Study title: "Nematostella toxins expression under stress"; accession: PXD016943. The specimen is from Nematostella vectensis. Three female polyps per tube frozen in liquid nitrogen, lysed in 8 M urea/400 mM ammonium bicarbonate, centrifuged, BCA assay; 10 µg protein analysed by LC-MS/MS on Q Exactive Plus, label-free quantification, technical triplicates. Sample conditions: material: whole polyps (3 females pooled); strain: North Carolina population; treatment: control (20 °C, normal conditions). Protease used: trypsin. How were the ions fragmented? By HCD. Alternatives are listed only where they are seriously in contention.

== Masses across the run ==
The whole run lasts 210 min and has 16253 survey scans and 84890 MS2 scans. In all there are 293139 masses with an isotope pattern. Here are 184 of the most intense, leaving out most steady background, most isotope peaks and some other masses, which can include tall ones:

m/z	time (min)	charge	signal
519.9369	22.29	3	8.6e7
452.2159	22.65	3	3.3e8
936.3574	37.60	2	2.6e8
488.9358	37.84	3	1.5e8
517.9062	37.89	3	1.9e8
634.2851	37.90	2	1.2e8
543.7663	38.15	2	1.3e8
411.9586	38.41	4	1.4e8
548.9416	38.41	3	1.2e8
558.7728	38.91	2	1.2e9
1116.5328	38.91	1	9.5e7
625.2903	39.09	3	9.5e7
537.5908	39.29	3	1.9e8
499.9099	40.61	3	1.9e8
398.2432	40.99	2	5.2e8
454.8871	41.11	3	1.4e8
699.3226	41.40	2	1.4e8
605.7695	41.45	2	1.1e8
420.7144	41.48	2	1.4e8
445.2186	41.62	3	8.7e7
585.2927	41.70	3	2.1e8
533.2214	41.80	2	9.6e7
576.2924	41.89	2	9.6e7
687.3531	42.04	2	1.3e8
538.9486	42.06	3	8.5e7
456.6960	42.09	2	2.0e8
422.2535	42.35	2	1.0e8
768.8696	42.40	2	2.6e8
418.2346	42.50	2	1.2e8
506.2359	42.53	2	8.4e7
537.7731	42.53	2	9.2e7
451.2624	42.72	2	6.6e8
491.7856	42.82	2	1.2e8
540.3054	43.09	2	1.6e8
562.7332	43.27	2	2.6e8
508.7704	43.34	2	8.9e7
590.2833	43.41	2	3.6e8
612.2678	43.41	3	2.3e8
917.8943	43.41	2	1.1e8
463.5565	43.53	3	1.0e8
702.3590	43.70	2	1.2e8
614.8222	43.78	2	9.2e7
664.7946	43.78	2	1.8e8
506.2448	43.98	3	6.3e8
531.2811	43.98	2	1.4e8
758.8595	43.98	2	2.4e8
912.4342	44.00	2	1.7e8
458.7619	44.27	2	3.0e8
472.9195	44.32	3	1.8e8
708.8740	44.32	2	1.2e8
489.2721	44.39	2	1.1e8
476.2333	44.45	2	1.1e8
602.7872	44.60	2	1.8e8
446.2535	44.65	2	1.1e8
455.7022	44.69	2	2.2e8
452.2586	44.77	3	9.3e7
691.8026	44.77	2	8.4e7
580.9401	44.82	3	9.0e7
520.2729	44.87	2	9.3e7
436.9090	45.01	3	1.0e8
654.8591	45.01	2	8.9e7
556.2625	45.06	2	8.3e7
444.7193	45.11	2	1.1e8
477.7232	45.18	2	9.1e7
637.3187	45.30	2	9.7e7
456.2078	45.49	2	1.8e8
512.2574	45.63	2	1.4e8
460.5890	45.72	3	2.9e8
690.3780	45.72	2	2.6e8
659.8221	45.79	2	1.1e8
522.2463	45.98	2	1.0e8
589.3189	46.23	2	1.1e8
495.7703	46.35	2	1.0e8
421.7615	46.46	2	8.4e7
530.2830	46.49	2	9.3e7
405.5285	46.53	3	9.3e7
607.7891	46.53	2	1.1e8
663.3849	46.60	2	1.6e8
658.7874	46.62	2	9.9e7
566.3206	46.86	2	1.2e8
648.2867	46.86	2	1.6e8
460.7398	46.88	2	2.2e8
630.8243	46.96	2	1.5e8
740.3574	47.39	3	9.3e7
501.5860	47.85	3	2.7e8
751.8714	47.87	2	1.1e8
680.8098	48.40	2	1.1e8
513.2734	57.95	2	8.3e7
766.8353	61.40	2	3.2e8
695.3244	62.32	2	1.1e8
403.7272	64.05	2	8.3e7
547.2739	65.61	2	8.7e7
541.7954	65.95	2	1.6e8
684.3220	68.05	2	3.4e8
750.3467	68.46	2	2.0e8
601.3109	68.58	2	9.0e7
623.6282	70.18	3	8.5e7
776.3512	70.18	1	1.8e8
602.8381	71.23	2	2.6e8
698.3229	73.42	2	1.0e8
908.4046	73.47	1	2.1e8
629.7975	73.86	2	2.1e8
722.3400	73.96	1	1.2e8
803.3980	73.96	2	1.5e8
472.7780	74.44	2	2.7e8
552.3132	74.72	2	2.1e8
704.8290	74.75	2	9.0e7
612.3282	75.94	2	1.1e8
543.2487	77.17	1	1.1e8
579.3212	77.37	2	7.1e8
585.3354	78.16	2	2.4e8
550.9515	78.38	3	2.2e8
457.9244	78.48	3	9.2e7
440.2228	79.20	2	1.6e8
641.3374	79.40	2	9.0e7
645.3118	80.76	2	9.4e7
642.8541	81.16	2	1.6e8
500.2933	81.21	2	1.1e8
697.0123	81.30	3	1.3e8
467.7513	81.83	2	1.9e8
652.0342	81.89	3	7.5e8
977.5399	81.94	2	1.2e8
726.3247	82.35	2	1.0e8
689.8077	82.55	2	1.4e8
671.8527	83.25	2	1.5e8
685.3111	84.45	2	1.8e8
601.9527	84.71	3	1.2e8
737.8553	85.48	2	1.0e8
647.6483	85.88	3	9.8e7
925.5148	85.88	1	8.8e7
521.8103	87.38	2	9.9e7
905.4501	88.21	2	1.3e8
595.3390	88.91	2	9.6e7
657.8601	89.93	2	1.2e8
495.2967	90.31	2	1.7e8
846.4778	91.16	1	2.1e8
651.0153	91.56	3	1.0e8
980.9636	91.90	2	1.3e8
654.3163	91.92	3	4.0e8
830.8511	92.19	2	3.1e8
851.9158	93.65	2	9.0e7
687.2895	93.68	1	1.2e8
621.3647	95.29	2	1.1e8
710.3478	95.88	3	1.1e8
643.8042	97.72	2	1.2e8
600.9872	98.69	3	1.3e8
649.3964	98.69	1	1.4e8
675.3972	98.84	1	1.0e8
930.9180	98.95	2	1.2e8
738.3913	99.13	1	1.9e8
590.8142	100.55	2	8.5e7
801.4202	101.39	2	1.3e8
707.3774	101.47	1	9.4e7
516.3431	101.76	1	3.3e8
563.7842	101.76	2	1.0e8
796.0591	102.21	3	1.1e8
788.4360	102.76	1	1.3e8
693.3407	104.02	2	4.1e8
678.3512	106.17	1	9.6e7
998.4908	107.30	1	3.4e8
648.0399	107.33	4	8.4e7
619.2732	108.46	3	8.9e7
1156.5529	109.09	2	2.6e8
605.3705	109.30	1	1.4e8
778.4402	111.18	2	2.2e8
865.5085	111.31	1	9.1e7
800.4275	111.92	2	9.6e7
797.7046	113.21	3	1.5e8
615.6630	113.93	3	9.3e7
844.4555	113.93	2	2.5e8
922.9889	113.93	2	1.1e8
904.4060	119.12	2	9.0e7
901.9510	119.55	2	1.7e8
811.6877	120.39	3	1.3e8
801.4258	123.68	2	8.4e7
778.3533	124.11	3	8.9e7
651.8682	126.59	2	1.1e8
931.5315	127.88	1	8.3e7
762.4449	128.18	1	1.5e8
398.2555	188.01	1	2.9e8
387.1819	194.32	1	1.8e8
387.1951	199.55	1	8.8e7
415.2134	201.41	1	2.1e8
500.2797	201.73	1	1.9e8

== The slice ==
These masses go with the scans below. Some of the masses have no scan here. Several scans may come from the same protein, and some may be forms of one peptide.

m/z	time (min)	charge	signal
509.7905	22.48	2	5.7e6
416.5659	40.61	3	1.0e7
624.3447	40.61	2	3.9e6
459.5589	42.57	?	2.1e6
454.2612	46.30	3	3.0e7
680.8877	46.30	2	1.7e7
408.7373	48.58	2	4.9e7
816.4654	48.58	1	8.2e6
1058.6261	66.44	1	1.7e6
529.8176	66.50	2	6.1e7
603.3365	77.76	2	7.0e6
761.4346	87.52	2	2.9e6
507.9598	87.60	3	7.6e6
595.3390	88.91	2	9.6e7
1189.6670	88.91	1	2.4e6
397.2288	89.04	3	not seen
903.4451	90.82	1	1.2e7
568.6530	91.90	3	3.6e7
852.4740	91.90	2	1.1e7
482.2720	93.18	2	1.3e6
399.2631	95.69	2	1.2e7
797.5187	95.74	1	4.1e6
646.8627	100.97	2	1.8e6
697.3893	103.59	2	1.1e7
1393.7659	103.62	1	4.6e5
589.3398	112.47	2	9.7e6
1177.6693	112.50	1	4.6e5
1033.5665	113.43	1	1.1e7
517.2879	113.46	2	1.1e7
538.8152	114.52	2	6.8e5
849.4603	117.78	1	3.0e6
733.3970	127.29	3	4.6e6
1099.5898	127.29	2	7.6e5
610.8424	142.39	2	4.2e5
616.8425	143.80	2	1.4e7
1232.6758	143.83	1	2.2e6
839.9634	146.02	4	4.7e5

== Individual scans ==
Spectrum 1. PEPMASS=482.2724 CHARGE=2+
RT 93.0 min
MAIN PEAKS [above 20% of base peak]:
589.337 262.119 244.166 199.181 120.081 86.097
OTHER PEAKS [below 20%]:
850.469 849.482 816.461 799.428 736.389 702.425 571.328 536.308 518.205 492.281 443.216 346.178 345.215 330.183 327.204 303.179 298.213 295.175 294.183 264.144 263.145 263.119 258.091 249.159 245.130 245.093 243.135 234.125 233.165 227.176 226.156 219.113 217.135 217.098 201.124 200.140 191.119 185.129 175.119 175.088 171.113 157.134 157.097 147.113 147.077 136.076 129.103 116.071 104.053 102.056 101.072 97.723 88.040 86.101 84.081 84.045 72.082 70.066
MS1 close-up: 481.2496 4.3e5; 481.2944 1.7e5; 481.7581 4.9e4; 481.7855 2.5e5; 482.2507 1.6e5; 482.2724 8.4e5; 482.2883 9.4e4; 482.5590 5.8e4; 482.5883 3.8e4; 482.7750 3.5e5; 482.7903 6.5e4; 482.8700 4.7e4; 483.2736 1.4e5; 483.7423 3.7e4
Sequence: FNIPFTPK [confident, 99%]
Source protein: Vitellogenin (NEMVEDRAFT_v1g205229, A7S177)
Fragment matches: 70.066 (Imm-P), 84.081 (Imm-K-NH3), 86.097 (Imm-L/I), 120.081 (Imm-F), 129.103 (y1-H2O), 147.113 (y1), 217.135 (internal PF-CO), 226.156 (y2-H2O), 234.125 (a2), 244.166 (y2), 245.093 (b2-NH3), 245.130 (internal PF), 262.119 (b2), 295.175 (y5++), 327.204 (y3-H2O), 345.215 (y3), 346.178 (internal PFT), 492.281 (y4), 571.328 (y5-H2O), 589.337 (y5), 702.425 (y6), 816.461 (y7)

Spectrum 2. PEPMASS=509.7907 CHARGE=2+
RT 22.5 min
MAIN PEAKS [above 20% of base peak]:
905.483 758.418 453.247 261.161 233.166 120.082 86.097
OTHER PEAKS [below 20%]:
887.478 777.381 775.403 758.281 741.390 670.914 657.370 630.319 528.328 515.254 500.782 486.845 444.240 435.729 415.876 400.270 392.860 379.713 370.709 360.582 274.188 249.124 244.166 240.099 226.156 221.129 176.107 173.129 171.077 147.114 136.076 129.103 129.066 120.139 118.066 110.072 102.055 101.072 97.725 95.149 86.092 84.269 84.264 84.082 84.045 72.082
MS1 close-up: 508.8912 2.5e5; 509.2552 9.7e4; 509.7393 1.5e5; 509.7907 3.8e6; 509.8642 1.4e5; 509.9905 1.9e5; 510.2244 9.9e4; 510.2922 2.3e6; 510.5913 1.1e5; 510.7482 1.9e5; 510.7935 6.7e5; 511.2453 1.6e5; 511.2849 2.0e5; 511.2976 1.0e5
Sequence: IFTEQRPK [confident, 99%]
Source protein: Vitellogenin (NEMVEDRAFT_v1g205229, A7S177)
Fragment matches: 84.045 (Imm-E-H2O), 84.082 (Imm-K-NH3), 86.097 (Imm-L/I), 101.072 (Imm-Q), 102.055 (Imm-E), 120.082 (Imm-F), 129.103 (y1-H2O), 147.114 (y1), 221.129 (internal FT-CO), 226.156 (y2-H2O), 233.166 (a2), 244.166 (y2), 249.124 (internal FT), 261.161 (b2), 370.709 (y6-H2O++), 379.713 (y6++), 400.270 (y3), 444.240 (y7-H2O++), 453.247 (y7++), 500.782 (p-H2O++), 528.328 (y4), 657.370 (y5), 741.390 (y6-NH3), 758.418 (y6), 887.478 (y7-H2O), 905.483 (y7)

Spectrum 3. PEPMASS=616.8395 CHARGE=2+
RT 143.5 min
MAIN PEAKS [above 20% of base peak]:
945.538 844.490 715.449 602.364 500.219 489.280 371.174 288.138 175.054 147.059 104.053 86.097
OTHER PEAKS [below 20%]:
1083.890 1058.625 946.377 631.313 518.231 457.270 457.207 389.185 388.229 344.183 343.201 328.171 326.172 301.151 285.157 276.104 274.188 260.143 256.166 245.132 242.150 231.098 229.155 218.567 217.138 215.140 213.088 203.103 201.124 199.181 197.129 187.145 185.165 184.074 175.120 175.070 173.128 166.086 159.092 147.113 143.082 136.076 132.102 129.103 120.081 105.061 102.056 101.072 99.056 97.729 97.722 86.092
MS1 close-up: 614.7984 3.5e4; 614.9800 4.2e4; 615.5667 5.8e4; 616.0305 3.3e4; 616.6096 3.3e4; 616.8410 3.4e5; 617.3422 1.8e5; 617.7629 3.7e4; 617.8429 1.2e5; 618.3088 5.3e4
Sequence: (carb)-MITEIITNVR [fairly confident, 90%]
Source protein: Vitellogenin (NEMVEDRAFT_v1g205229, A7S177)
Fragment matches: 86.097 (Imm-L/I), 102.056 (Imm-E), 104.053 (Imm-M), 147.059 (a1), 175.054 (b1), 175.120 (y1), 187.145 (internal IT-CO), 197.129 (internal IT-H2O), 203.103 (internal TE-CO), 213.088 (internal TE-H2O), 215.140 (internal IT), 231.098 (internal TE), 260.143 (a2), 274.188 (y2), 288.138 (b2), 326.172 (internal ITE-H2O), 344.183 (internal ITE), 371.174 (b3-H2O), 388.229 (y3), 389.185 (b3), 457.270 (internal ITEI), 489.280 (y4), 500.219 (b4-H2O), 518.231 (b4), 602.364 (y5), 631.313 (b5), 715.449 (y6), 844.490 (y7), 945.538 (y8), 1058.625 (y9)

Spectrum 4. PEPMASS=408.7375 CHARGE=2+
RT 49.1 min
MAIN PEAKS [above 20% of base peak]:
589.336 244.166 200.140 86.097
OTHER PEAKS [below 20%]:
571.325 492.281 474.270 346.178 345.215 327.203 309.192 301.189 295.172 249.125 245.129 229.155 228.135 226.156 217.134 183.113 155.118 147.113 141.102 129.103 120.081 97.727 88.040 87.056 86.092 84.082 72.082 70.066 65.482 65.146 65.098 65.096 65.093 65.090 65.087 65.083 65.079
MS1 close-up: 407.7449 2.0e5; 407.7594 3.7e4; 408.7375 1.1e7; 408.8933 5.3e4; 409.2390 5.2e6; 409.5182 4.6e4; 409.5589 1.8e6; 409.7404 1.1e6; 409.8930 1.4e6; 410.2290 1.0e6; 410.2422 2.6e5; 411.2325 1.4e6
Against scan 1, this peptide measures about 147.07 Da lighter. The peaks in common include that scan's y1, y2, y3, y4, y5 and y5++.
Sequence: NIPFTPK [confident, 99%]
Source protein: Vitellogenin (NEMVEDRAFT_v1g205229, A7S177)
Fragment matches: 70.066 (Imm-P), 84.082 (Imm-K-NH3), 86.097 (Imm-L/I), 87.056 (a1), 120.081 (Imm-F), 129.103 (y1-H2O), 147.113 (y1), 200.140 (a2), 217.134 (internal PF-CO), 226.156 (y2-H2O), 228.135 (b2), 244.166 (y2), 245.129 (internal PF), 249.125 (internal FT), 295.172 (y5++), 327.203 (y3-H2O), 345.215 (y3), 346.178 (internal PFT), 474.270 (y4-H2O), 492.281 (y4), 571.325 (y5-H2O), 589.336 (y5)

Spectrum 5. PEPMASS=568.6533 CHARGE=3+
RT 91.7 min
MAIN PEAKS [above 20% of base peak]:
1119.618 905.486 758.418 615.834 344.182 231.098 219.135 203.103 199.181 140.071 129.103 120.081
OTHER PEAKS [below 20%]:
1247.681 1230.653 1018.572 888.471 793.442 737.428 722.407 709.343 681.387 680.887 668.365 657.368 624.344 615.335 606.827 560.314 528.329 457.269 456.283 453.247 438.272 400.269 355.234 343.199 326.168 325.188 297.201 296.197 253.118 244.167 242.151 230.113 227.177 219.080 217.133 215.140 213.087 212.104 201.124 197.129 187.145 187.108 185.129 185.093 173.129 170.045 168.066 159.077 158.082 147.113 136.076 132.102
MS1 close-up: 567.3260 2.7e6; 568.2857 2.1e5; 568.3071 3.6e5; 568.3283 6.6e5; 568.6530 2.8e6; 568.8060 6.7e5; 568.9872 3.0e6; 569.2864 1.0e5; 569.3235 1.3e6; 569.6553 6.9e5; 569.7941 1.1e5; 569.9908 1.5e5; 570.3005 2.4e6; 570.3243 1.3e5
Compared with scan 2, the neutral mass is about 685.37 Da heavier. The peaks in common include that scan's y1, y2, y3, y4, y5, y6, y7 and y7++.
Sequence: TELIQTIFTEQRPK [confident, 99%]
Source protein: Vitellogenin (NEMVEDRAFT_v1g205229, A7S177)
Fragment matches: 120.081 (Imm-F), 129.103 (y1-H2O), 147.113 (y1), 187.145 (internal TI-CO), 197.129 (internal TI-H2O), 199.181 (internal LI-CO), 203.103 (a2), 212.104 (internal QT-H2O), 213.087 (b2-H2O), 215.140 (internal TI), 227.177 (internal LI), 230.113 (internal QT), 231.098 (b2), 242.151 (internal IQ), 244.167 (y2), 325.188 (internal IQT-H2O), 326.168 (b3-H2O), 343.199 (internal IQT), 344.182 (b3), 355.234 (internal LIQ), 400.269 (y3), 453.247 (y7++), 456.283 (internal LIQT), 457.269 (b4), 528.329 (y4), 560.314 (y9++), 615.335 (y10-H2O++), 615.834 (y10-NH3++), 624.344 (y10++), 657.368 (y5), 668.365 (b6-H2O), 680.887 (y11++), 681.387 (y11++ iso1), 737.428 (y12++), 758.418 (y6), 793.442 (y13-NH3++), 888.471 (y7-NH3), 905.486 (y7), 1018.572 (y8), 1119.618 (y9), 1230.653 (y10-NH3), 1247.681 (y10)

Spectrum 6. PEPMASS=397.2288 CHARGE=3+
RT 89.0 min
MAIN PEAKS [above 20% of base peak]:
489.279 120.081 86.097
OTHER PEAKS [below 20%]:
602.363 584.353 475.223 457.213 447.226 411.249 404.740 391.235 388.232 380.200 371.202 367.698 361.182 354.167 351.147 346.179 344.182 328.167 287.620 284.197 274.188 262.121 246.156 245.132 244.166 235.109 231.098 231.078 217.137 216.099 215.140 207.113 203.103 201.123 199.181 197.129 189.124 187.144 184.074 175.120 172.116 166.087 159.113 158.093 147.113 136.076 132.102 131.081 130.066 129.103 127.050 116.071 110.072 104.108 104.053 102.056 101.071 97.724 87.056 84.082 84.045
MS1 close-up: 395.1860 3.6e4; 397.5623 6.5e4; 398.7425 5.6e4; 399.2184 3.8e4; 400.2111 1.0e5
Compared with scan 3, this peptide measures about 43.00 Da lighter. Recurring here: scan 3's y1, y2, y3, y4 and y5. Shifted by that mass: scan 3's b2 to 245.132, b3 to 346.179, b4 to 475.223.
Sequence: MITEIITNVR [confident, 99%]
Source protein: Vitellogenin (NEMVEDRAFT_v1g205229, A7S177)
Fragment matches: 84.045 (Imm-E-H2O), 86.097 (Imm-L/I), 87.056 (Imm-N), 102.056 (Imm-E), 104.053 (Imm-M), 158.093 (y1-NH3), 175.120 (y1), 187.144 (internal IT-CO), 197.129 (internal IT-H2O), 203.103 (internal TE-CO), 215.140 (internal IT), 216.099 (internal TN), 217.137 (a2), 231.098 (internal TE), 245.132 (b2), 274.188 (y2), 328.167 (b3-H2O), 344.182 (internal ITE), 346.179 (b3), 371.202 (y3-NH3), 388.232 (y3), 447.226 (a4), 457.213 (b4-H2O), 475.223 (b4), 489.279 (y4), 584.353 (y5-H2O), 602.363 (y5)

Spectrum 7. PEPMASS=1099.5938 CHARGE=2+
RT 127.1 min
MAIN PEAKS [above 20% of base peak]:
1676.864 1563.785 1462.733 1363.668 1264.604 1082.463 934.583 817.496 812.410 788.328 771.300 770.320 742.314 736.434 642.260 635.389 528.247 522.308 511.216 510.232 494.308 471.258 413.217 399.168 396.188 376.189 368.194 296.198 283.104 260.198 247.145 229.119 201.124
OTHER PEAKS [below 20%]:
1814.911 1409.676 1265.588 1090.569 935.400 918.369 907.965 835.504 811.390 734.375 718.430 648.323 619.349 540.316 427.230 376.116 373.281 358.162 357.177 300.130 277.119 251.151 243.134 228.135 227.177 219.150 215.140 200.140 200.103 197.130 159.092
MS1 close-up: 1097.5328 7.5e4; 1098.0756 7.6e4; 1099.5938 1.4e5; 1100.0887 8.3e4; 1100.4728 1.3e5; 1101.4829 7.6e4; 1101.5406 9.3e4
Sequence: VTLAHLTVVQELC(cam)DMDLLK [confident, 99%]
Source protein: Vitellogenin (NEMVEDRAFT_v1g205229, A7S177)
Fragment matches: 201.124 (b2), 260.198 (y2), 296.198 (b3-H2O), 357.177 (internal VQE), 373.281 (y3), 494.308 (a5), 522.308 (b5), 619.349 (y5), 635.389 (b6), 718.430 (b7-H2O), 734.375 (y6), 736.434 (b7), 817.496 (b8-H2O), 835.504 (b8), 934.583 (b9), 1090.569 (p-H2O++), 1264.604 (y10), 1363.668 (y11), 1462.733 (y12), 1563.785 (y13), 1676.864 (y14)

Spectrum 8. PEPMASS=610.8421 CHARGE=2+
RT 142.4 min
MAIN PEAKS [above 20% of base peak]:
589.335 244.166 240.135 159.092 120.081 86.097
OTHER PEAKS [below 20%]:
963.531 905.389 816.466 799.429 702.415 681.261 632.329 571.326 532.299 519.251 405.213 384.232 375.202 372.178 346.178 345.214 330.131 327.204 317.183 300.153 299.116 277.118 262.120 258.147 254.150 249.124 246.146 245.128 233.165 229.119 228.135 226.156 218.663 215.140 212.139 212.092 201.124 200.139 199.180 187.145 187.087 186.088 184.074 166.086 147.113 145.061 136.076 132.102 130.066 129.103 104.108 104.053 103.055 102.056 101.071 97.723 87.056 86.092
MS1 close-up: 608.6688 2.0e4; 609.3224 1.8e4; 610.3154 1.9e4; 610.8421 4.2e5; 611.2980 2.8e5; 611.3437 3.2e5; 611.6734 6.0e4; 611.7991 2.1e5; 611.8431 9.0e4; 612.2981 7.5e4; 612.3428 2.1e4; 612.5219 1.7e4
Relative to scan 1, this peptide measures about 257.14 Da heavier. Shared peaks include that scan's y1, y2, y3, y5, y6 and y7. Moved by the same mass: that scan's b2 to 519.251 (b4 here).
Sequence: (carb)-TLFNIPFTPK [fairly confident, 90%]
Source protein: Vitellogenin (NEMVEDRAFT_v1g205229, A7S177)
Fragment matches: 86.097 (Imm-L/I), 87.056 (Imm-N), 120.081 (Imm-F), 129.103 (y1-H2O), 145.061 (b1), 147.113 (y1), 200.139 (internal NI-CO), 226.156 (y2-H2O), 228.135 (internal NI), 240.135 (b2-H2O), 244.166 (y2), 245.128 (internal PF), 249.124 (internal FT), 258.147 (b2), 262.120 (internal FN), 327.204 (y3-H2O), 345.214 (y3), 346.178 (internal PFT), 375.202 (internal LFN), 405.213 (b3), 519.251 (b4), 571.326 (y5-H2O), 589.335 (y5), 702.415 (y6), 799.429 (y7-NH3), 816.466 (y7), 963.531 (y8)

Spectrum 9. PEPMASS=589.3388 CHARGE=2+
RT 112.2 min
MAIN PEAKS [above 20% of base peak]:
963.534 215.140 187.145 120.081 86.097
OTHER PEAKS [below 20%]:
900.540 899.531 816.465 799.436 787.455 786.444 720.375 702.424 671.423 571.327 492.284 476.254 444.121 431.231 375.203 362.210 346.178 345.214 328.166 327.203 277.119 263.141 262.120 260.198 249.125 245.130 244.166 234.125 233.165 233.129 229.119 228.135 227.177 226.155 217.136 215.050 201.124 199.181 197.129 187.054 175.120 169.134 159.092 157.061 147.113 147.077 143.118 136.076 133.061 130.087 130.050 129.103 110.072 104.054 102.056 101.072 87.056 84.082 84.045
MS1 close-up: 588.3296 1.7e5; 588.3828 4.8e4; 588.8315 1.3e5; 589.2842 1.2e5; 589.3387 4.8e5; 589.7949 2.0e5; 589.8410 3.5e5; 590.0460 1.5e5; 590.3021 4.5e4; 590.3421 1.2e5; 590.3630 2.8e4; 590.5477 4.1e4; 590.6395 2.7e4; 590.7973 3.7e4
Compared with scan 8, the neutral mass is about 43.01 Da lighter. Shared peaks include that scan's y1, y2, y3, y6, y7 and y8. Shifted by that mass: that scan's b2 to 215.140, b3 to 362.210, b4 to 476.254.
Sequence: TLFNIPFTPK [confident, 99%]
Source protein: Vitellogenin (NEMVEDRAFT_v1g205229, A7S177)
Fragment matches: 84.082 (Imm-K-NH3), 86.097 (Imm-L/I), 87.056 (Imm-N), 120.081 (Imm-F), 129.103 (y1-H2O), 130.087 (y1-NH3), 147.113 (y1), 187.145 (a2), 197.129 (b2-H2O), 215.140 (b2), 217.136 (internal PF-CO), 226.155 (y2-H2O), 228.135 (internal NI), 234.125 (internal FN-CO), 244.166 (y2), 245.130 (internal PF), 249.125 (internal FT), 262.120 (internal FN), 327.203 (y3-H2O), 328.166 (internal PFT-H2O), 345.214 (y3), 346.178 (internal PFT), 362.210 (b3), 375.203 (internal LFN), 476.254 (b4), 492.284 (y4), 571.327 (b5-H2O), 702.424 (y6), 799.436 (y7-NH3), 816.465 (y7), 963.534 (y8)

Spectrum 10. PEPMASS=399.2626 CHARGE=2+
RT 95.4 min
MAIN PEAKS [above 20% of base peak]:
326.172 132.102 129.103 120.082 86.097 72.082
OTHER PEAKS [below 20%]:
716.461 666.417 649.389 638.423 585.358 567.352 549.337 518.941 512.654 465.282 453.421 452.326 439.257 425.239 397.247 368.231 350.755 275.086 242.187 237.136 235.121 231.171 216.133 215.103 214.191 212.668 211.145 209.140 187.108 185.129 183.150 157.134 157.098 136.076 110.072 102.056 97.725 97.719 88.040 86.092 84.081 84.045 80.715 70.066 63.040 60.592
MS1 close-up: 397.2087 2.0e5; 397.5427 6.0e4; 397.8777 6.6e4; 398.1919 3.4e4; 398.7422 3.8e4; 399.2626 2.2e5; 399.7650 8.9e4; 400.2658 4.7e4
Sequence: KLPIDVL [fairly confident, 90%]
Source protein: Vitellogenin (NEMVEDRAFT_v1g205229, A7S177)
Fragment matches: 70.066 (Imm-P), 72.082 (Imm-V), 84.081 (Imm-K-NH3), 86.097 (Imm-L/I), 88.040 (Imm-D), 132.102 (y1), 183.150 (internal LP-CO), 187.108 (internal DV-CO), 211.145 (internal LP), 214.191 (a2), 215.103 (internal DV), 231.171 (y2), 242.187 (b2), 326.172 (internal PID), 425.239 (internal PIDV), 439.257 (internal LPID), 452.326 (b4), 549.337 (b5-H2O), 567.352 (b5), 638.423 (a6), 649.389 (b6-NH3), 666.417 (b6)

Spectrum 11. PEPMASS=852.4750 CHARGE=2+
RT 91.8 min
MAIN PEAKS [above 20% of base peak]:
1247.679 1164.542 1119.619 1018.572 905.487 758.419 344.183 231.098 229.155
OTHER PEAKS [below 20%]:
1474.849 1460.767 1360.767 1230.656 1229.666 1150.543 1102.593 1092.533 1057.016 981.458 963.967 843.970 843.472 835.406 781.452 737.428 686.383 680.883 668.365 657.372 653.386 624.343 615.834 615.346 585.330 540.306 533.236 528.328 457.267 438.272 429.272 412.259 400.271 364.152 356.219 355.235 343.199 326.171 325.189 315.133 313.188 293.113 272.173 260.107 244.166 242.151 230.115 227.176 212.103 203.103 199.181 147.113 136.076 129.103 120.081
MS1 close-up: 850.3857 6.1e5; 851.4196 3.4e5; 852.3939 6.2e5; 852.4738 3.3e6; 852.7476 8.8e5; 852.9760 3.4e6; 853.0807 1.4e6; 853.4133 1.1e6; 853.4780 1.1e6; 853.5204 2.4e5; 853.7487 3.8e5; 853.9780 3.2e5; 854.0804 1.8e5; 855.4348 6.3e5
Same neutral mass as scan 5, in a different charge state and at about the same time. Shared peaks include scan 5's y6, y7, y8, y9, y10, y10++, y11++ and y12++.
Sequence: TELIQTIFTEQRPK [confident, 99%]
Source protein: Vitellogenin (NEMVEDRAFT_v1g205229, A7S177)
Fragment matches: 120.081 (Imm-F), 129.103 (y1-H2O), 147.113 (y1), 199.181 (internal LI-CO), 203.103 (a2), 212.103 (internal QT-H2O), 227.176 (internal LI), 230.115 (internal QT), 231.098 (b2), 242.151 (internal IQ), 244.166 (y2), 325.189 (internal IQT-H2O), 326.171 (b3-H2O), 343.199 (internal IQT), 344.183 (b3), 355.235 (internal LIQ), 356.219 (internal ELI), 400.271 (y3), 429.272 (a4), 457.267 (b4), 528.328 (y4), 585.330 (b5), 615.834 (y10-NH3++), 624.343 (y10++), 657.372 (y5), 668.365 (b6-H2O), 680.883 (y11++), 737.428 (y12++), 758.419 (y6), 781.452 (b7-H2O), 843.472 (p-H2O++), 843.970 (p-H2O++ iso1), 905.487 (y7), 1018.572 (y8), 1102.593 (y9-NH3), 1119.619 (y9), 1229.666 (y10-H2O), 1230.656 (y10-NH3), 1247.679 (y10), 1360.767 (y11), 1460.767 (b12)

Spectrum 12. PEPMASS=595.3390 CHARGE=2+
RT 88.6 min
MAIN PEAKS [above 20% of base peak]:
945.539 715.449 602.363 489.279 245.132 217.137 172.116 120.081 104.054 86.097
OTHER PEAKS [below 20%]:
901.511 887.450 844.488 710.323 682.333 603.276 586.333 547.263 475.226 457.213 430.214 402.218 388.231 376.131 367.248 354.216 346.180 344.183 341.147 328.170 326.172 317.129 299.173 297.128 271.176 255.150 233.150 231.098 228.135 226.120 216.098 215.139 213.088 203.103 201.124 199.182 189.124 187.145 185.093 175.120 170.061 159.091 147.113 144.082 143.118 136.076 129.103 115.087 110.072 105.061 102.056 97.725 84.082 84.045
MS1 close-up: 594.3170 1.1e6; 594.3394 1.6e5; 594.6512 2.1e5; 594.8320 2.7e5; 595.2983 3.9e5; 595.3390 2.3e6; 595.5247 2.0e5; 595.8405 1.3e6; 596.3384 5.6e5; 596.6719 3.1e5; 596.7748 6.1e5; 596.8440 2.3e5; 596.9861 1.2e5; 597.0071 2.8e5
Same neutral mass as scan 6, at another charge and at about the same time. Recurring here: scan 6's b2, b3, b4, y1, y3, y4 and y5.
Sequence: MITEIITNVR [confident, 99%]
Source protein: Vitellogenin (NEMVEDRAFT_v1g205229, A7S177)
Fragment matches: 84.045 (Imm-E-H2O), 86.097 (Imm-L/I), 102.056 (Imm-E), 104.054 (Imm-M), 175.120 (y1), 187.145 (internal IT-CO), 203.103 (internal TE-CO), 213.088 (internal TE-H2O), 215.139 (internal IT), 216.098 (internal TN), 217.137 (a2), 231.098 (internal TE), 245.132 (b2), 326.172 (internal ITE-H2O), 328.170 (b3-H2O), 344.183 (internal ITE), 346.180 (b3), 388.231 (y3), 457.213 (b4-H2O), 475.226 (b4), 489.279 (y4), 586.333 (p-H2O++), 602.363 (y5), 715.449 (y6), 844.488 (y7), 945.539 (y8)

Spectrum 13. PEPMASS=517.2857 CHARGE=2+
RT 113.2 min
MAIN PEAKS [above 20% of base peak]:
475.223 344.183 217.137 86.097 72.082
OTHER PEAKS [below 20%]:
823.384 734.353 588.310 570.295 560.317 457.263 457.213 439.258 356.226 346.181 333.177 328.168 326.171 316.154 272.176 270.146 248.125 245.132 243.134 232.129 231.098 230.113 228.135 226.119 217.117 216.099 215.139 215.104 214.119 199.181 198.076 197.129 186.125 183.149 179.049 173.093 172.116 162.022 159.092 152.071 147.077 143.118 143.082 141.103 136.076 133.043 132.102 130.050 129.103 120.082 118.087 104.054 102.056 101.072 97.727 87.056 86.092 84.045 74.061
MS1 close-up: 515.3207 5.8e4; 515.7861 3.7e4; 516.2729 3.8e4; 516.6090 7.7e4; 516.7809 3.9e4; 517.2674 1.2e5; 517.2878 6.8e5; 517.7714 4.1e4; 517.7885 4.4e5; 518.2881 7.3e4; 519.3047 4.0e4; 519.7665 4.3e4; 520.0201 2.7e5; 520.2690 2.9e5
Compared with scan 12, this peptide measures about 156.11 Da lighter. The peaks in common include that scan's b2, b3 and b4. Shifted by that mass: scan 12's y3 to 232.129 (y2 here), y4 to 333.177 (y3 here).
Sequence: MITEIITNV [confident, 99%]
Source protein: Vitellogenin (NEMVEDRAFT_v1g205229, A7S177)
Fragment matches: 72.082 (Imm-V), 74.061 (Imm-T), 84.045 (Imm-E-H2O), 86.097 (Imm-L/I), 87.056 (Imm-N), 102.056 (Imm-E), 104.054 (Imm-M), 118.087 (y1), 197.129 (internal IT-H2O), 214.119 (y2-H2O), 215.104 (y2-NH3), 215.139 (internal IT), 216.099 (internal TN), 217.137 (a2), 231.098 (internal TE), 232.129 (y2), 243.134 (internal EI), 245.132 (b2), 316.154 (y3-NH3), 326.171 (internal ITE-H2O), 328.168 (b3-H2O), 333.177 (y3), 344.183 (internal ITE), 346.181 (b3), 457.213 (b4-H2O), 457.263 (internal ITEI), 475.223 (b4), 570.295 (b5-H2O), 588.310 (b5)

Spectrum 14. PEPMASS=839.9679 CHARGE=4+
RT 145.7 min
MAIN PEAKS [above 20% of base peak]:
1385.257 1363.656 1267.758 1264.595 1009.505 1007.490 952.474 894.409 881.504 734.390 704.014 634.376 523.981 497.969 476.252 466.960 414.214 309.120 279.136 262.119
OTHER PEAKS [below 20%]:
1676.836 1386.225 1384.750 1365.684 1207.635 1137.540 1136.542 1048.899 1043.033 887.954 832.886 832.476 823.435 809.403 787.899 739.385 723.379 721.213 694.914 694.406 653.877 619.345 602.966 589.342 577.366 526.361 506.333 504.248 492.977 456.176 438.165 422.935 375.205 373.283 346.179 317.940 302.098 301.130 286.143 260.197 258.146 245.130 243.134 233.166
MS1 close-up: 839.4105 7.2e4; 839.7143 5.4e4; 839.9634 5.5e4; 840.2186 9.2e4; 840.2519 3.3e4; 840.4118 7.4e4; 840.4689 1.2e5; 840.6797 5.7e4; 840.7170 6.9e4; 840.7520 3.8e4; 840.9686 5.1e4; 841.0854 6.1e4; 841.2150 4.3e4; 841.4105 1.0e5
Compared with scan 7, the neutral mass is about 1158.67 Da heavier. Shared peaks include scan 7's y2, y3, y5, y10, y11 and y14.
Sequence: TLFNIPFTPKVTLAHLTVVQELC(cam)DMDLLK [fairly confident, 90%]
Source protein: Vitellogenin (NEMVEDRAFT_v1g205229, A7S177)
Fragment matches: 260.197 (y2), 373.283 (y3), 476.252 (b4), 504.248 (y8++), 589.342 (b5), 619.345 (y5), 832.476 (b15-NH3++), 894.409 (y7), 1007.490 (y8), 1136.542 (y9), 1137.540 (y9 iso1), 1264.595 (y10), 1363.656 (y11), 1384.750 (y24++), 1385.257 (y24++ iso1), 1676.836 (y14)

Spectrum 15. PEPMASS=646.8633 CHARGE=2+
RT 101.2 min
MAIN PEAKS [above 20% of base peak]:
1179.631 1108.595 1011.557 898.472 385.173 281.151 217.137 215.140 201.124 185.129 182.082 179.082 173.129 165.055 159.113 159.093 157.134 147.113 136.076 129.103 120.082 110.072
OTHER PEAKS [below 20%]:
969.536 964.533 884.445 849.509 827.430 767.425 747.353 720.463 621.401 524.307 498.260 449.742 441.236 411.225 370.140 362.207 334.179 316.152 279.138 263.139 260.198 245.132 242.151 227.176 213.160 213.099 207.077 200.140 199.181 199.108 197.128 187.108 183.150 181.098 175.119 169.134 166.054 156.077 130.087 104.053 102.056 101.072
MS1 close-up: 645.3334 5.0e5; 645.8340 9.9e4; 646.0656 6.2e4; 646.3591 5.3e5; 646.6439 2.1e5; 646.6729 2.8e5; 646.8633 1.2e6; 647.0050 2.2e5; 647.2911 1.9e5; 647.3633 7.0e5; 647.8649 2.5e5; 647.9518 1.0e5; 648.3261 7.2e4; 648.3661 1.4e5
Sequence: IAGSDEVTFILK [confident, 99%]
Source protein: Vitellogenin (NEMVEDRAFT_v1g205229, A7S177)
Fragment matches: 102.056 (Imm-E), 120.082 (Imm-F), 129.103 (y1-H2O), 130.087 (y1-NH3), 147.113 (y1), 157.134 (a2), 185.129 (b2), 242.151 (b3), 260.198 (y2), 362.207 (internal TFI), 621.401 (y5), 720.463 (y6), 849.509 (y7), 964.533 (y8), 1108.595 (y10), 1179.631 (y11)

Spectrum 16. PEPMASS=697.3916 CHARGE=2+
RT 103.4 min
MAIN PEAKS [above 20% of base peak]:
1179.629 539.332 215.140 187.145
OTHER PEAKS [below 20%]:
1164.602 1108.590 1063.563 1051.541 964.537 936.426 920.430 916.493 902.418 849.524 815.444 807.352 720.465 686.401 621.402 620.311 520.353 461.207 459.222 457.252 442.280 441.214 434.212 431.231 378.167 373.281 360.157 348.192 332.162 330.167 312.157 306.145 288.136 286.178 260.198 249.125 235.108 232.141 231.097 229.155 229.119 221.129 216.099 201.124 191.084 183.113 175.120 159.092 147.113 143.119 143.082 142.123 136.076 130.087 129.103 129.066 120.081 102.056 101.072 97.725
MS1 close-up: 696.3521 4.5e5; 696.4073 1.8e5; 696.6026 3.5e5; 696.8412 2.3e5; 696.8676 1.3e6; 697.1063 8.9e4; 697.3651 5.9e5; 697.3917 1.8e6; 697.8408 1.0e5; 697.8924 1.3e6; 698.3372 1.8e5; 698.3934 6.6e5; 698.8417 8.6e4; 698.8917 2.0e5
Against scan 15, this peptide measures about 101.06 Da heavier. The peaks in common include scan 15's y1, y2, y5, y6, y8, y10 and y11. Moved by the same mass: that scan's b2 to 286.178 (b3 here).
Sequence: TIAGSDEVTFILK [confident, 99%]
Source protein: Vitellogenin (NEMVEDRAFT_v1g205229, A7S177)
Fragment matches: 101.072 (internal AG-CO), 102.056 (Imm-E), 120.081 (Imm-F), 129.066 (internal AG), 129.103 (y1-H2O), 130.087 (y1-NH3), 147.113 (y1), 183.113 (internal VT-H2O), 187.145 (a2), 201.124 (internal VT), 215.140 (b2), 216.099 (internal AGS), 221.129 (internal TF-CO), 229.119 (internal EV), 249.125 (internal TF), 260.198 (y2), 286.178 (b3), 312.157 (internal EVT-H2O), 330.167 (internal EVT), 348.192 (internal VTF), 373.281 (y3), 520.353 (y4), 621.402 (y5), 720.465 (y6), 964.537 (y8), 1108.590 (y10), 1179.629 (y11)

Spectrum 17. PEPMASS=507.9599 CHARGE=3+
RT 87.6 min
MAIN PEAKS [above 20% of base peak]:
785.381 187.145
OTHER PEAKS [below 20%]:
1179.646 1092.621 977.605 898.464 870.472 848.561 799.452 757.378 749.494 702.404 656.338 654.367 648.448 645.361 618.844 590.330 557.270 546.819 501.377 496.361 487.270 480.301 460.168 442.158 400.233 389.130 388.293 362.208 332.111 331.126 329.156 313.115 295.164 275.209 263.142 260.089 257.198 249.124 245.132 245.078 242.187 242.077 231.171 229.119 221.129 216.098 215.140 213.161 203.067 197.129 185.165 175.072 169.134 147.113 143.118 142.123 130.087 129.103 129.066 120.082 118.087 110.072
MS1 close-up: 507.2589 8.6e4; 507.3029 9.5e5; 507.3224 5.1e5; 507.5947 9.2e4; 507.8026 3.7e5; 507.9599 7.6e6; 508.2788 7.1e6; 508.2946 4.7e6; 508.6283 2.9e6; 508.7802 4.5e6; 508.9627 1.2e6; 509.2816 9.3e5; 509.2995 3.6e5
Against scan 16, the neutral mass is about 128.09 Da heavier. Shared peaks include that scan's b2 and y1. Moved by the same mass: that scan's y2 to 388.293 (y3 here), y3 to 501.377 (y4 here), y4 to 648.448 (y5 here), y5 to 749.494 (y6 here), y6 to 848.561 (y7 here).
Sequence: TIAGSDEVTFILKK [confident, 99%]
Source protein: Vitellogenin (NEMVEDRAFT_v1g205229, A7S177)
Fragment matches: 120.082 (Imm-F), 129.066 (internal AG), 129.103 (y1-H2O), 130.087 (y1-NH3), 147.113 (y1), 175.072 (internal SD-CO), 187.145 (a2), 197.129 (b2-H2O), 203.067 (internal SD), 215.140 (b2), 216.098 (internal AGS), 221.129 (internal TF-CO), 229.119 (internal EV), 242.077 (internal GSD-H2O), 242.187 (internal LK), 245.078 (internal DE), 249.124 (internal TF), 257.198 (y2-H2O), 260.089 (internal GSD), 275.209 (y2), 331.126 (internal AGSD), 332.111 (internal SDE), 362.208 (internal TFI), 388.293 (y3), 389.130 (internal GSDE), 480.301 (y8-H2O++), 501.377 (y4), 546.819 (y9++), 590.330 (y10++), 618.844 (y11++), 645.361 (y12-H2O++), 648.448 (y5), 654.367 (y12++), 749.494 (y6), 848.561 (y7), 977.605 (y8), 1092.621 (y9)

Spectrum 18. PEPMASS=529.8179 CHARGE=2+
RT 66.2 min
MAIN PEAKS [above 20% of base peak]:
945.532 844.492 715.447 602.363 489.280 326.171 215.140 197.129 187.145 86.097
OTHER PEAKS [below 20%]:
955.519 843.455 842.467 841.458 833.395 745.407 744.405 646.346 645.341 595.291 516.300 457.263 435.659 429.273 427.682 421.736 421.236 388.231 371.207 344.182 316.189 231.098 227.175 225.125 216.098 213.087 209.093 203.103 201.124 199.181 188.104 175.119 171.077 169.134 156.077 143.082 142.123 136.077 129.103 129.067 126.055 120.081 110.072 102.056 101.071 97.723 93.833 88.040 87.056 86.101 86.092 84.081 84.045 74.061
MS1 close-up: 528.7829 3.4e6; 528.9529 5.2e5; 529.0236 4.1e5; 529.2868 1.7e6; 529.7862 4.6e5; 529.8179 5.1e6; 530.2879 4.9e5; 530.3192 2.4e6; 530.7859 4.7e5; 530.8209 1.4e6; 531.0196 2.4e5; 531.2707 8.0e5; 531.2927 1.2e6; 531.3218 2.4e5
Against scan 12, the neutral mass is about 131.04 Da lighter. The peaks in common include scan 12's y1, y3, y4, y5, y6, y7 and y8. Shifted by that mass: scan 12's b3 to 215.140 (b2 here), b4 to 344.182 (b3 here).
Sequence: ITEIITNVR [confident, 99%]
Source protein: Vitellogenin (NEMVEDRAFT_v1g205229, A7S177)
Fragment matches: 74.061 (Imm-T), 84.045 (Imm-E-H2O), 86.097 (Imm-L/I), 87.056 (Imm-N), 102.056 (Imm-E), 175.119 (y1), 187.145 (a2), 188.104 (internal TN-CO), 197.129 (b2-H2O), 199.181 (internal II-CO), 203.103 (internal TE-CO), 213.087 (internal TE-H2O), 215.140 (b2), 216.098 (internal TN), 227.175 (internal II), 231.098 (internal TE), 316.189 (a3), 326.171 (b3-H2O), 344.182 (b3), 371.207 (y3-NH3), 388.231 (y3), 429.273 (a4), 457.263 (b4), 489.280 (y4), 602.363 (y5), 715.447 (y6), 844.492 (y7), 945.532 (y8)

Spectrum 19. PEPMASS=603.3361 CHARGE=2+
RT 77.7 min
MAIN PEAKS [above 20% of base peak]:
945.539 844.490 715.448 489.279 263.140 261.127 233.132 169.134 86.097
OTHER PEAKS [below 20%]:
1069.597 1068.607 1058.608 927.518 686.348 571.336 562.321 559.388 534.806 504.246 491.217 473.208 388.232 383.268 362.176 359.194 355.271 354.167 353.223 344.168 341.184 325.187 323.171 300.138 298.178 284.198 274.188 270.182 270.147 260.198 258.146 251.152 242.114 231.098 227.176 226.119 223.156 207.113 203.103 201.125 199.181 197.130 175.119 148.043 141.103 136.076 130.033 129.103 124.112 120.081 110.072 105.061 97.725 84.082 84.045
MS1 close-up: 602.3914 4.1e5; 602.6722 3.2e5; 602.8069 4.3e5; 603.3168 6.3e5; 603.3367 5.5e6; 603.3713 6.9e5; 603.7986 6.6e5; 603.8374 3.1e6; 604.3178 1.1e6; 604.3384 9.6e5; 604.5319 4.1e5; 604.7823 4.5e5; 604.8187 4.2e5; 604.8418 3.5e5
Against scan 6, the neutral mass is about 15.99 Da heavier. Shared peaks include scan 6's y1, y2, y3 and y4. Moved by the same mass: scan 6's b2 to 261.127, b3 to 362.176, b4 to 491.217.
Sequence: M(ox)ITEIITNVR [confident, 99%]
Source protein: Vitellogenin (NEMVEDRAFT_v1g205229, A7S177)
Fragment matches: 84.045 (Imm-E-H2O), 86.097 (Imm-L/I), 175.119 (y1), 197.130 (b2-CH4SO), 199.181 (internal II-CO), 203.103 (internal TE-CO), 227.176 (internal II), 231.098 (internal TE), 233.132 (a2), 261.127 (b2), 274.188 (y2), 298.178 (b3-CH4SO), 344.168 (b3-H2O), 362.176 (b3), 388.232 (y3), 473.208 (b4-H2O), 489.279 (y4), 491.217 (b4), 571.336 (p-CH4SO++), 715.448 (y6), 844.490 (y7), 945.539 (y8)

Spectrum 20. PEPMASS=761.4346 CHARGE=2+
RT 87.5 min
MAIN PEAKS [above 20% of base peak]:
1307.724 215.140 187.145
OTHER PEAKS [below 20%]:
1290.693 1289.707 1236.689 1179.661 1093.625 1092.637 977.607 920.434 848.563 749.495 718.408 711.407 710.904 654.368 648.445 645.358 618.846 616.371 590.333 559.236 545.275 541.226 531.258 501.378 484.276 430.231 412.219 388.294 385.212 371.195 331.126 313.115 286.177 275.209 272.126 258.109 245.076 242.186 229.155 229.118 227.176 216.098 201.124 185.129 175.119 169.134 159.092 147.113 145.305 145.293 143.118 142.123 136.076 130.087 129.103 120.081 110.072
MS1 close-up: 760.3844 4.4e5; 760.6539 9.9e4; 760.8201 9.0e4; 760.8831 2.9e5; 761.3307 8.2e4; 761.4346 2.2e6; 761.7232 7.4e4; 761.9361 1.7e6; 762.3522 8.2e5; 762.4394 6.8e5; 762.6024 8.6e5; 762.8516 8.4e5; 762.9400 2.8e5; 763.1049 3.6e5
The same neutral mass as scan 17, in a different charge state and at about the same time. Shared peaks include scan 17's y5, y6, y7, y8, y9, y10++, y11++ and y12++.
Sequence: TIAGSDEVTFILKK [confident, 99%]
Source protein: Vitellogenin (NEMVEDRAFT_v1g205229, A7S177)
Fragment matches: 120.081 (Imm-F), 129.103 (y1-H2O), 130.087 (y1-NH3), 147.113 (y1), 185.129 (internal IA), 187.145 (a2), 201.124 (internal VT), 215.140 (b2), 216.098 (internal AGS), 227.176 (internal IL), 229.118 (internal EV), 242.186 (internal LK), 245.076 (internal DE), 275.209 (y2), 286.177 (b3), 331.126 (internal AGSD), 388.294 (y3), 412.219 (b5-H2O), 430.231 (b5), 501.378 (y4), 590.333 (y10++), 618.846 (y11++), 645.358 (y12-H2O++), 648.445 (y5), 654.368 (y12++), 710.904 (y13++), 711.407 (y13++ iso1), 749.495 (y6), 848.563 (y7), 977.607 (y8), 1092.637 (y9), 1179.661 (y10), 1236.689 (y11), 1289.707 (y12-H2O), 1290.693 (y12-NH3), 1307.724 (y12)

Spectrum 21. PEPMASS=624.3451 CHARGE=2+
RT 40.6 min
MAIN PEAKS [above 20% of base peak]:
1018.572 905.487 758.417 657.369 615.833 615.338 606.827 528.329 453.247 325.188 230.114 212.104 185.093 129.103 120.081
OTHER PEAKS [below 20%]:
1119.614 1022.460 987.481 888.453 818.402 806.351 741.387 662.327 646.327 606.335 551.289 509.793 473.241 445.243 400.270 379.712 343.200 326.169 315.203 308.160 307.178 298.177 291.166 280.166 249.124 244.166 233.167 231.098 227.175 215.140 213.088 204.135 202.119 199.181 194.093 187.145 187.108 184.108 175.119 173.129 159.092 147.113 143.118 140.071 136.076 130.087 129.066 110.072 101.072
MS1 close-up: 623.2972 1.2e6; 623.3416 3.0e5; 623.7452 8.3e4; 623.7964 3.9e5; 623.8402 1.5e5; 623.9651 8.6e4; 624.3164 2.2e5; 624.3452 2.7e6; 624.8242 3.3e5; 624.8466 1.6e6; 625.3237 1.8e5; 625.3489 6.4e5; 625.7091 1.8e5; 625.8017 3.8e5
Compared with scan 2, the neutral mass is about 229.11 Da heavier. The peaks in common include that scan's y2, y3, y4, y5, y6, y6++, y7 and y7++.
Sequence: QTIFTEQRPK [confident, 99%]
Source protein: Vitellogenin (NEMVEDRAFT_v1g205229, A7S177)
Fragment matches: 101.072 (a1), 120.081 (Imm-F), 129.103 (y1-H2O), 130.087 (y1-NH3), 147.113 (y1), 187.145 (internal TI-CO), 202.119 (a2), 212.104 (b2-H2O), 213.088 (b2-NH3), 215.140 (internal TI), 230.114 (b2), 231.098 (internal TE), 244.166 (y2), 249.124 (internal FT), 315.203 (a3), 325.188 (b3-H2O), 326.169 (b3-NH3), 343.200 (b3), 379.712 (y6++), 400.270 (y3), 453.247 (y7++), 473.241 (b4-NH3), 509.793 (y8++), 528.329 (y4), 551.289 (b9++), 615.338 (p-H2O++), 615.833 (p-NH3++), 657.369 (y5), 741.387 (y6-NH3), 758.417 (y6), 888.453 (y7-NH3), 905.487 (y7), 1018.572 (y8), 1119.614 (y9)

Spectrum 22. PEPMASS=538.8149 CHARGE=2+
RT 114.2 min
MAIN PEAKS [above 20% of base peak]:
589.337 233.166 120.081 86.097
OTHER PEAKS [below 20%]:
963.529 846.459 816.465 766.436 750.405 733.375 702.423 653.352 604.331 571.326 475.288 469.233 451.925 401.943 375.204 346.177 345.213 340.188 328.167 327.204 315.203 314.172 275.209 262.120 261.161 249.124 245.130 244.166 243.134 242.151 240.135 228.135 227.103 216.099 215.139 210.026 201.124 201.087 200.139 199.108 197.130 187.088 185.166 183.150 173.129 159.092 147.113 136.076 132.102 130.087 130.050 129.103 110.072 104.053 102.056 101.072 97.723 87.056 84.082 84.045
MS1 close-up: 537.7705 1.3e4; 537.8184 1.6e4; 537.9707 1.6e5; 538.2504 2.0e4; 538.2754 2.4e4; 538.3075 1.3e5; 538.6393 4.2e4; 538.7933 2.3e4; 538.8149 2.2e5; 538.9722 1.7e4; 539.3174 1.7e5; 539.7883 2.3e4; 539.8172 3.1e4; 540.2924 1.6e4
Relative to scan 9, this peptide measures about 101.05 Da lighter. Recurring here: scan 9's y1, y2, y3, y6, y7 and y8. Moved by the same mass: scan 9's b3 to 261.161 (b2 here), b4 to 375.204 (b3 here).
Sequence: LFNIPFTPK [confident, 99%]
Source protein: Vitellogenin (NEMVEDRAFT_v1g205229, A7S177)
Fragment matches: 84.082 (Imm-K-NH3), 86.097 (Imm-L/I), 87.056 (Imm-N), 120.081 (Imm-F), 129.103 (y1-H2O), 130.087 (y1-NH3), 147.113 (y1), 199.108 (internal TP), 200.139 (internal NI-CO), 228.135 (internal NI), 233.166 (a2), 244.166 (y2), 245.130 (internal PF), 249.124 (internal FT), 261.161 (b2), 262.120 (internal FN), 327.204 (y3-H2O), 328.167 (internal PFT-H2O), 345.213 (y3), 346.177 (internal PFT), 375.204 (b3), 571.326 (y5-H2O), 589.337 (y5), 702.423 (y6), 816.465 (y7), 963.529 (y8)

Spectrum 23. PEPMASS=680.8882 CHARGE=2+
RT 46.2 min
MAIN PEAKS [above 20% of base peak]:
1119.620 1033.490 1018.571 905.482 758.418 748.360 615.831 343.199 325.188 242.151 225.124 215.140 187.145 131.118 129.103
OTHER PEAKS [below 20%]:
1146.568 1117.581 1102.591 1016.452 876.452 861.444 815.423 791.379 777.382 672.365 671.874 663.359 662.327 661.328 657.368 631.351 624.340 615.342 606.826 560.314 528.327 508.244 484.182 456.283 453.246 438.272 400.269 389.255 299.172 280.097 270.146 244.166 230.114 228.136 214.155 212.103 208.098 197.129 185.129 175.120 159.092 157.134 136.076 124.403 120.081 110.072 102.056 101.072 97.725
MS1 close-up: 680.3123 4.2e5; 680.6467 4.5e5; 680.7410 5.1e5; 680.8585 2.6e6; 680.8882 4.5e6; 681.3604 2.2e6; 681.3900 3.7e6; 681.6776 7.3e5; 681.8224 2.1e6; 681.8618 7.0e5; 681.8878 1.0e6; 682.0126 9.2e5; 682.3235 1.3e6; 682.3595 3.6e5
Against scan 21, this peptide measures about 113.09 Da heavier. Shared peaks include scan 21's y3, y4, y5, y6, y7, y7++, y8 and y9. Shifted by that mass: that scan's b2 to 343.199 (b3 here), b3 to 456.283 (b4 here).
Sequence: IQTIFTEQRPK [confident, 99%]
Source protein: Vitellogenin (NEMVEDRAFT_v1g205229, A7S177)
Fragment matches: 101.072 (Imm-Q), 102.056 (Imm-E), 120.081 (Imm-F), 129.103 (y1-H2O), 187.145 (internal TI-CO), 197.129 (internal TI-H2O), 212.103 (internal QT-H2O), 214.155 (a2), 215.140 (internal TI), 225.124 (b2-NH3), 230.114 (internal QT), 242.151 (b2), 244.166 (y2), 325.188 (b3-H2O), 343.199 (b3), 400.269 (y3), 438.272 (b4-H2O), 453.246 (y7++), 456.283 (b4), 528.327 (y4), 560.314 (y9++), 615.342 (y10-H2O++), 615.831 (y10-NH3++), 624.340 (y10++), 657.368 (y5), 671.874 (p-H2O++), 672.365 (p-NH3++), 758.418 (y6), 905.482 (y7), 1018.571 (y8), 1102.591 (y9-NH3), 1119.620 (y9)

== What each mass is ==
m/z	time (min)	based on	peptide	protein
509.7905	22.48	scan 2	IFTEQRPK	Vitellogenin (A7S177)
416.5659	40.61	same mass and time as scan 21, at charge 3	QTIFTEQRPK	Vitellogenin (A7S177)
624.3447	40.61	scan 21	QTIFTEQRPK	Vitellogenin (A7S177)
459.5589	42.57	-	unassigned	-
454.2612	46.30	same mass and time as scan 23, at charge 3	IQTIFTEQRPK	Vitellogenin (A7S177)
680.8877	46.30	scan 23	IQTIFTEQRPK	Vitellogenin (A7S177)
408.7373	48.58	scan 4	NIPFTPK	Vitellogenin (A7S177)
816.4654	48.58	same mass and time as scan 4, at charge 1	NIPFTPK	Vitellogenin (A7S177)
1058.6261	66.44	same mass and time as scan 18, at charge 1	ITEIITNVR	Vitellogenin (A7S177)
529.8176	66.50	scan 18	ITEIITNVR	Vitellogenin (A7S177)
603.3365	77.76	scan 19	M(ox)ITEIITNVR	Vitellogenin (A7S177)
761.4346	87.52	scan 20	TIAGSDEVTFILKK	Vitellogenin (A7S177)
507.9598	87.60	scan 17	TIAGSDEVTFILKK	Vitellogenin (A7S177)
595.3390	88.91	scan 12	MITEIITNVR	Vitellogenin (A7S177)
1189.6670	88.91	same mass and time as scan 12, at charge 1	MITEIITNVR	Vitellogenin (A7S177)
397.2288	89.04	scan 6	MITEIITNVR	Vitellogenin (A7S177)
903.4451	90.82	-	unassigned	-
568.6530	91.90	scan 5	TELIQTIFTEQRPK	Vitellogenin (A7S177)
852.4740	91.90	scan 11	TELIQTIFTEQRPK	Vitellogenin (A7S177)
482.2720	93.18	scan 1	FNIPFTPK	Vitellogenin (A7S177)
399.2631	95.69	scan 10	KLPIDVL	Vitellogenin (A7S177)
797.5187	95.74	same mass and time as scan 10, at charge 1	KLPIDVL	Vitellogenin (A7S177)
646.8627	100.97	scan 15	IAGSDEVTFILK	Vitellogenin (A7S177)
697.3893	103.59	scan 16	TIAGSDEVTFILK	Vitellogenin (A7S177)
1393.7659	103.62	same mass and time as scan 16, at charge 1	TIAGSDEVTFILK	Vitellogenin (A7S177)
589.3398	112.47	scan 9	TLFNIPFTPK	Vitellogenin (A7S177)
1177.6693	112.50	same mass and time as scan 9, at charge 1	TLFNIPFTPK	Vitellogenin (A7S177)
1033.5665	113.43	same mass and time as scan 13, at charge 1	MITEIITNV	Vitellogenin (A7S177)
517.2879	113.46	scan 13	MITEIITNV	Vitellogenin (A7S177)
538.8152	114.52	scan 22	LFNIPFTPK	Vitellogenin (A7S177)
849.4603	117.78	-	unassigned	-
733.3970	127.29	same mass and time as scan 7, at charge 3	VTLAHLTVVQELC(cam)DMDLLK	Vitellogenin (A7S177)
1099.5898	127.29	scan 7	VTLAHLTVVQELC(cam)DMDLLK	Vitellogenin (A7S177)
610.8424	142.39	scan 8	(carb)-TLFNIPFTPK	Vitellogenin (A7S177)
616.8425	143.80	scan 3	(carb)-MITEIITNVR	Vitellogenin (A7S177)
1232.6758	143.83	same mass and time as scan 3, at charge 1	(carb)-MITEIITNVR	Vitellogenin (A7S177)
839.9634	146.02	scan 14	TLFNIPFTPKVTLAHLTVVQELC(cam)DMDLLK	Vitellogenin (A7S177)

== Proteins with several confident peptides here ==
- Scans 1, 2, 3, 4, 5, 6, 7, 8, 9, 10, 11, 12, 13, 14, 15, 16, 17, 18, 19, 20, 21, 22 and 23: 17 peptides of Vitellogenin (NEMVEDRAFT_v1g205229, A7S177). These scans cover residues 404-413, 426-439, 449-462, 468-474 and 477-505 of its 1488 residues.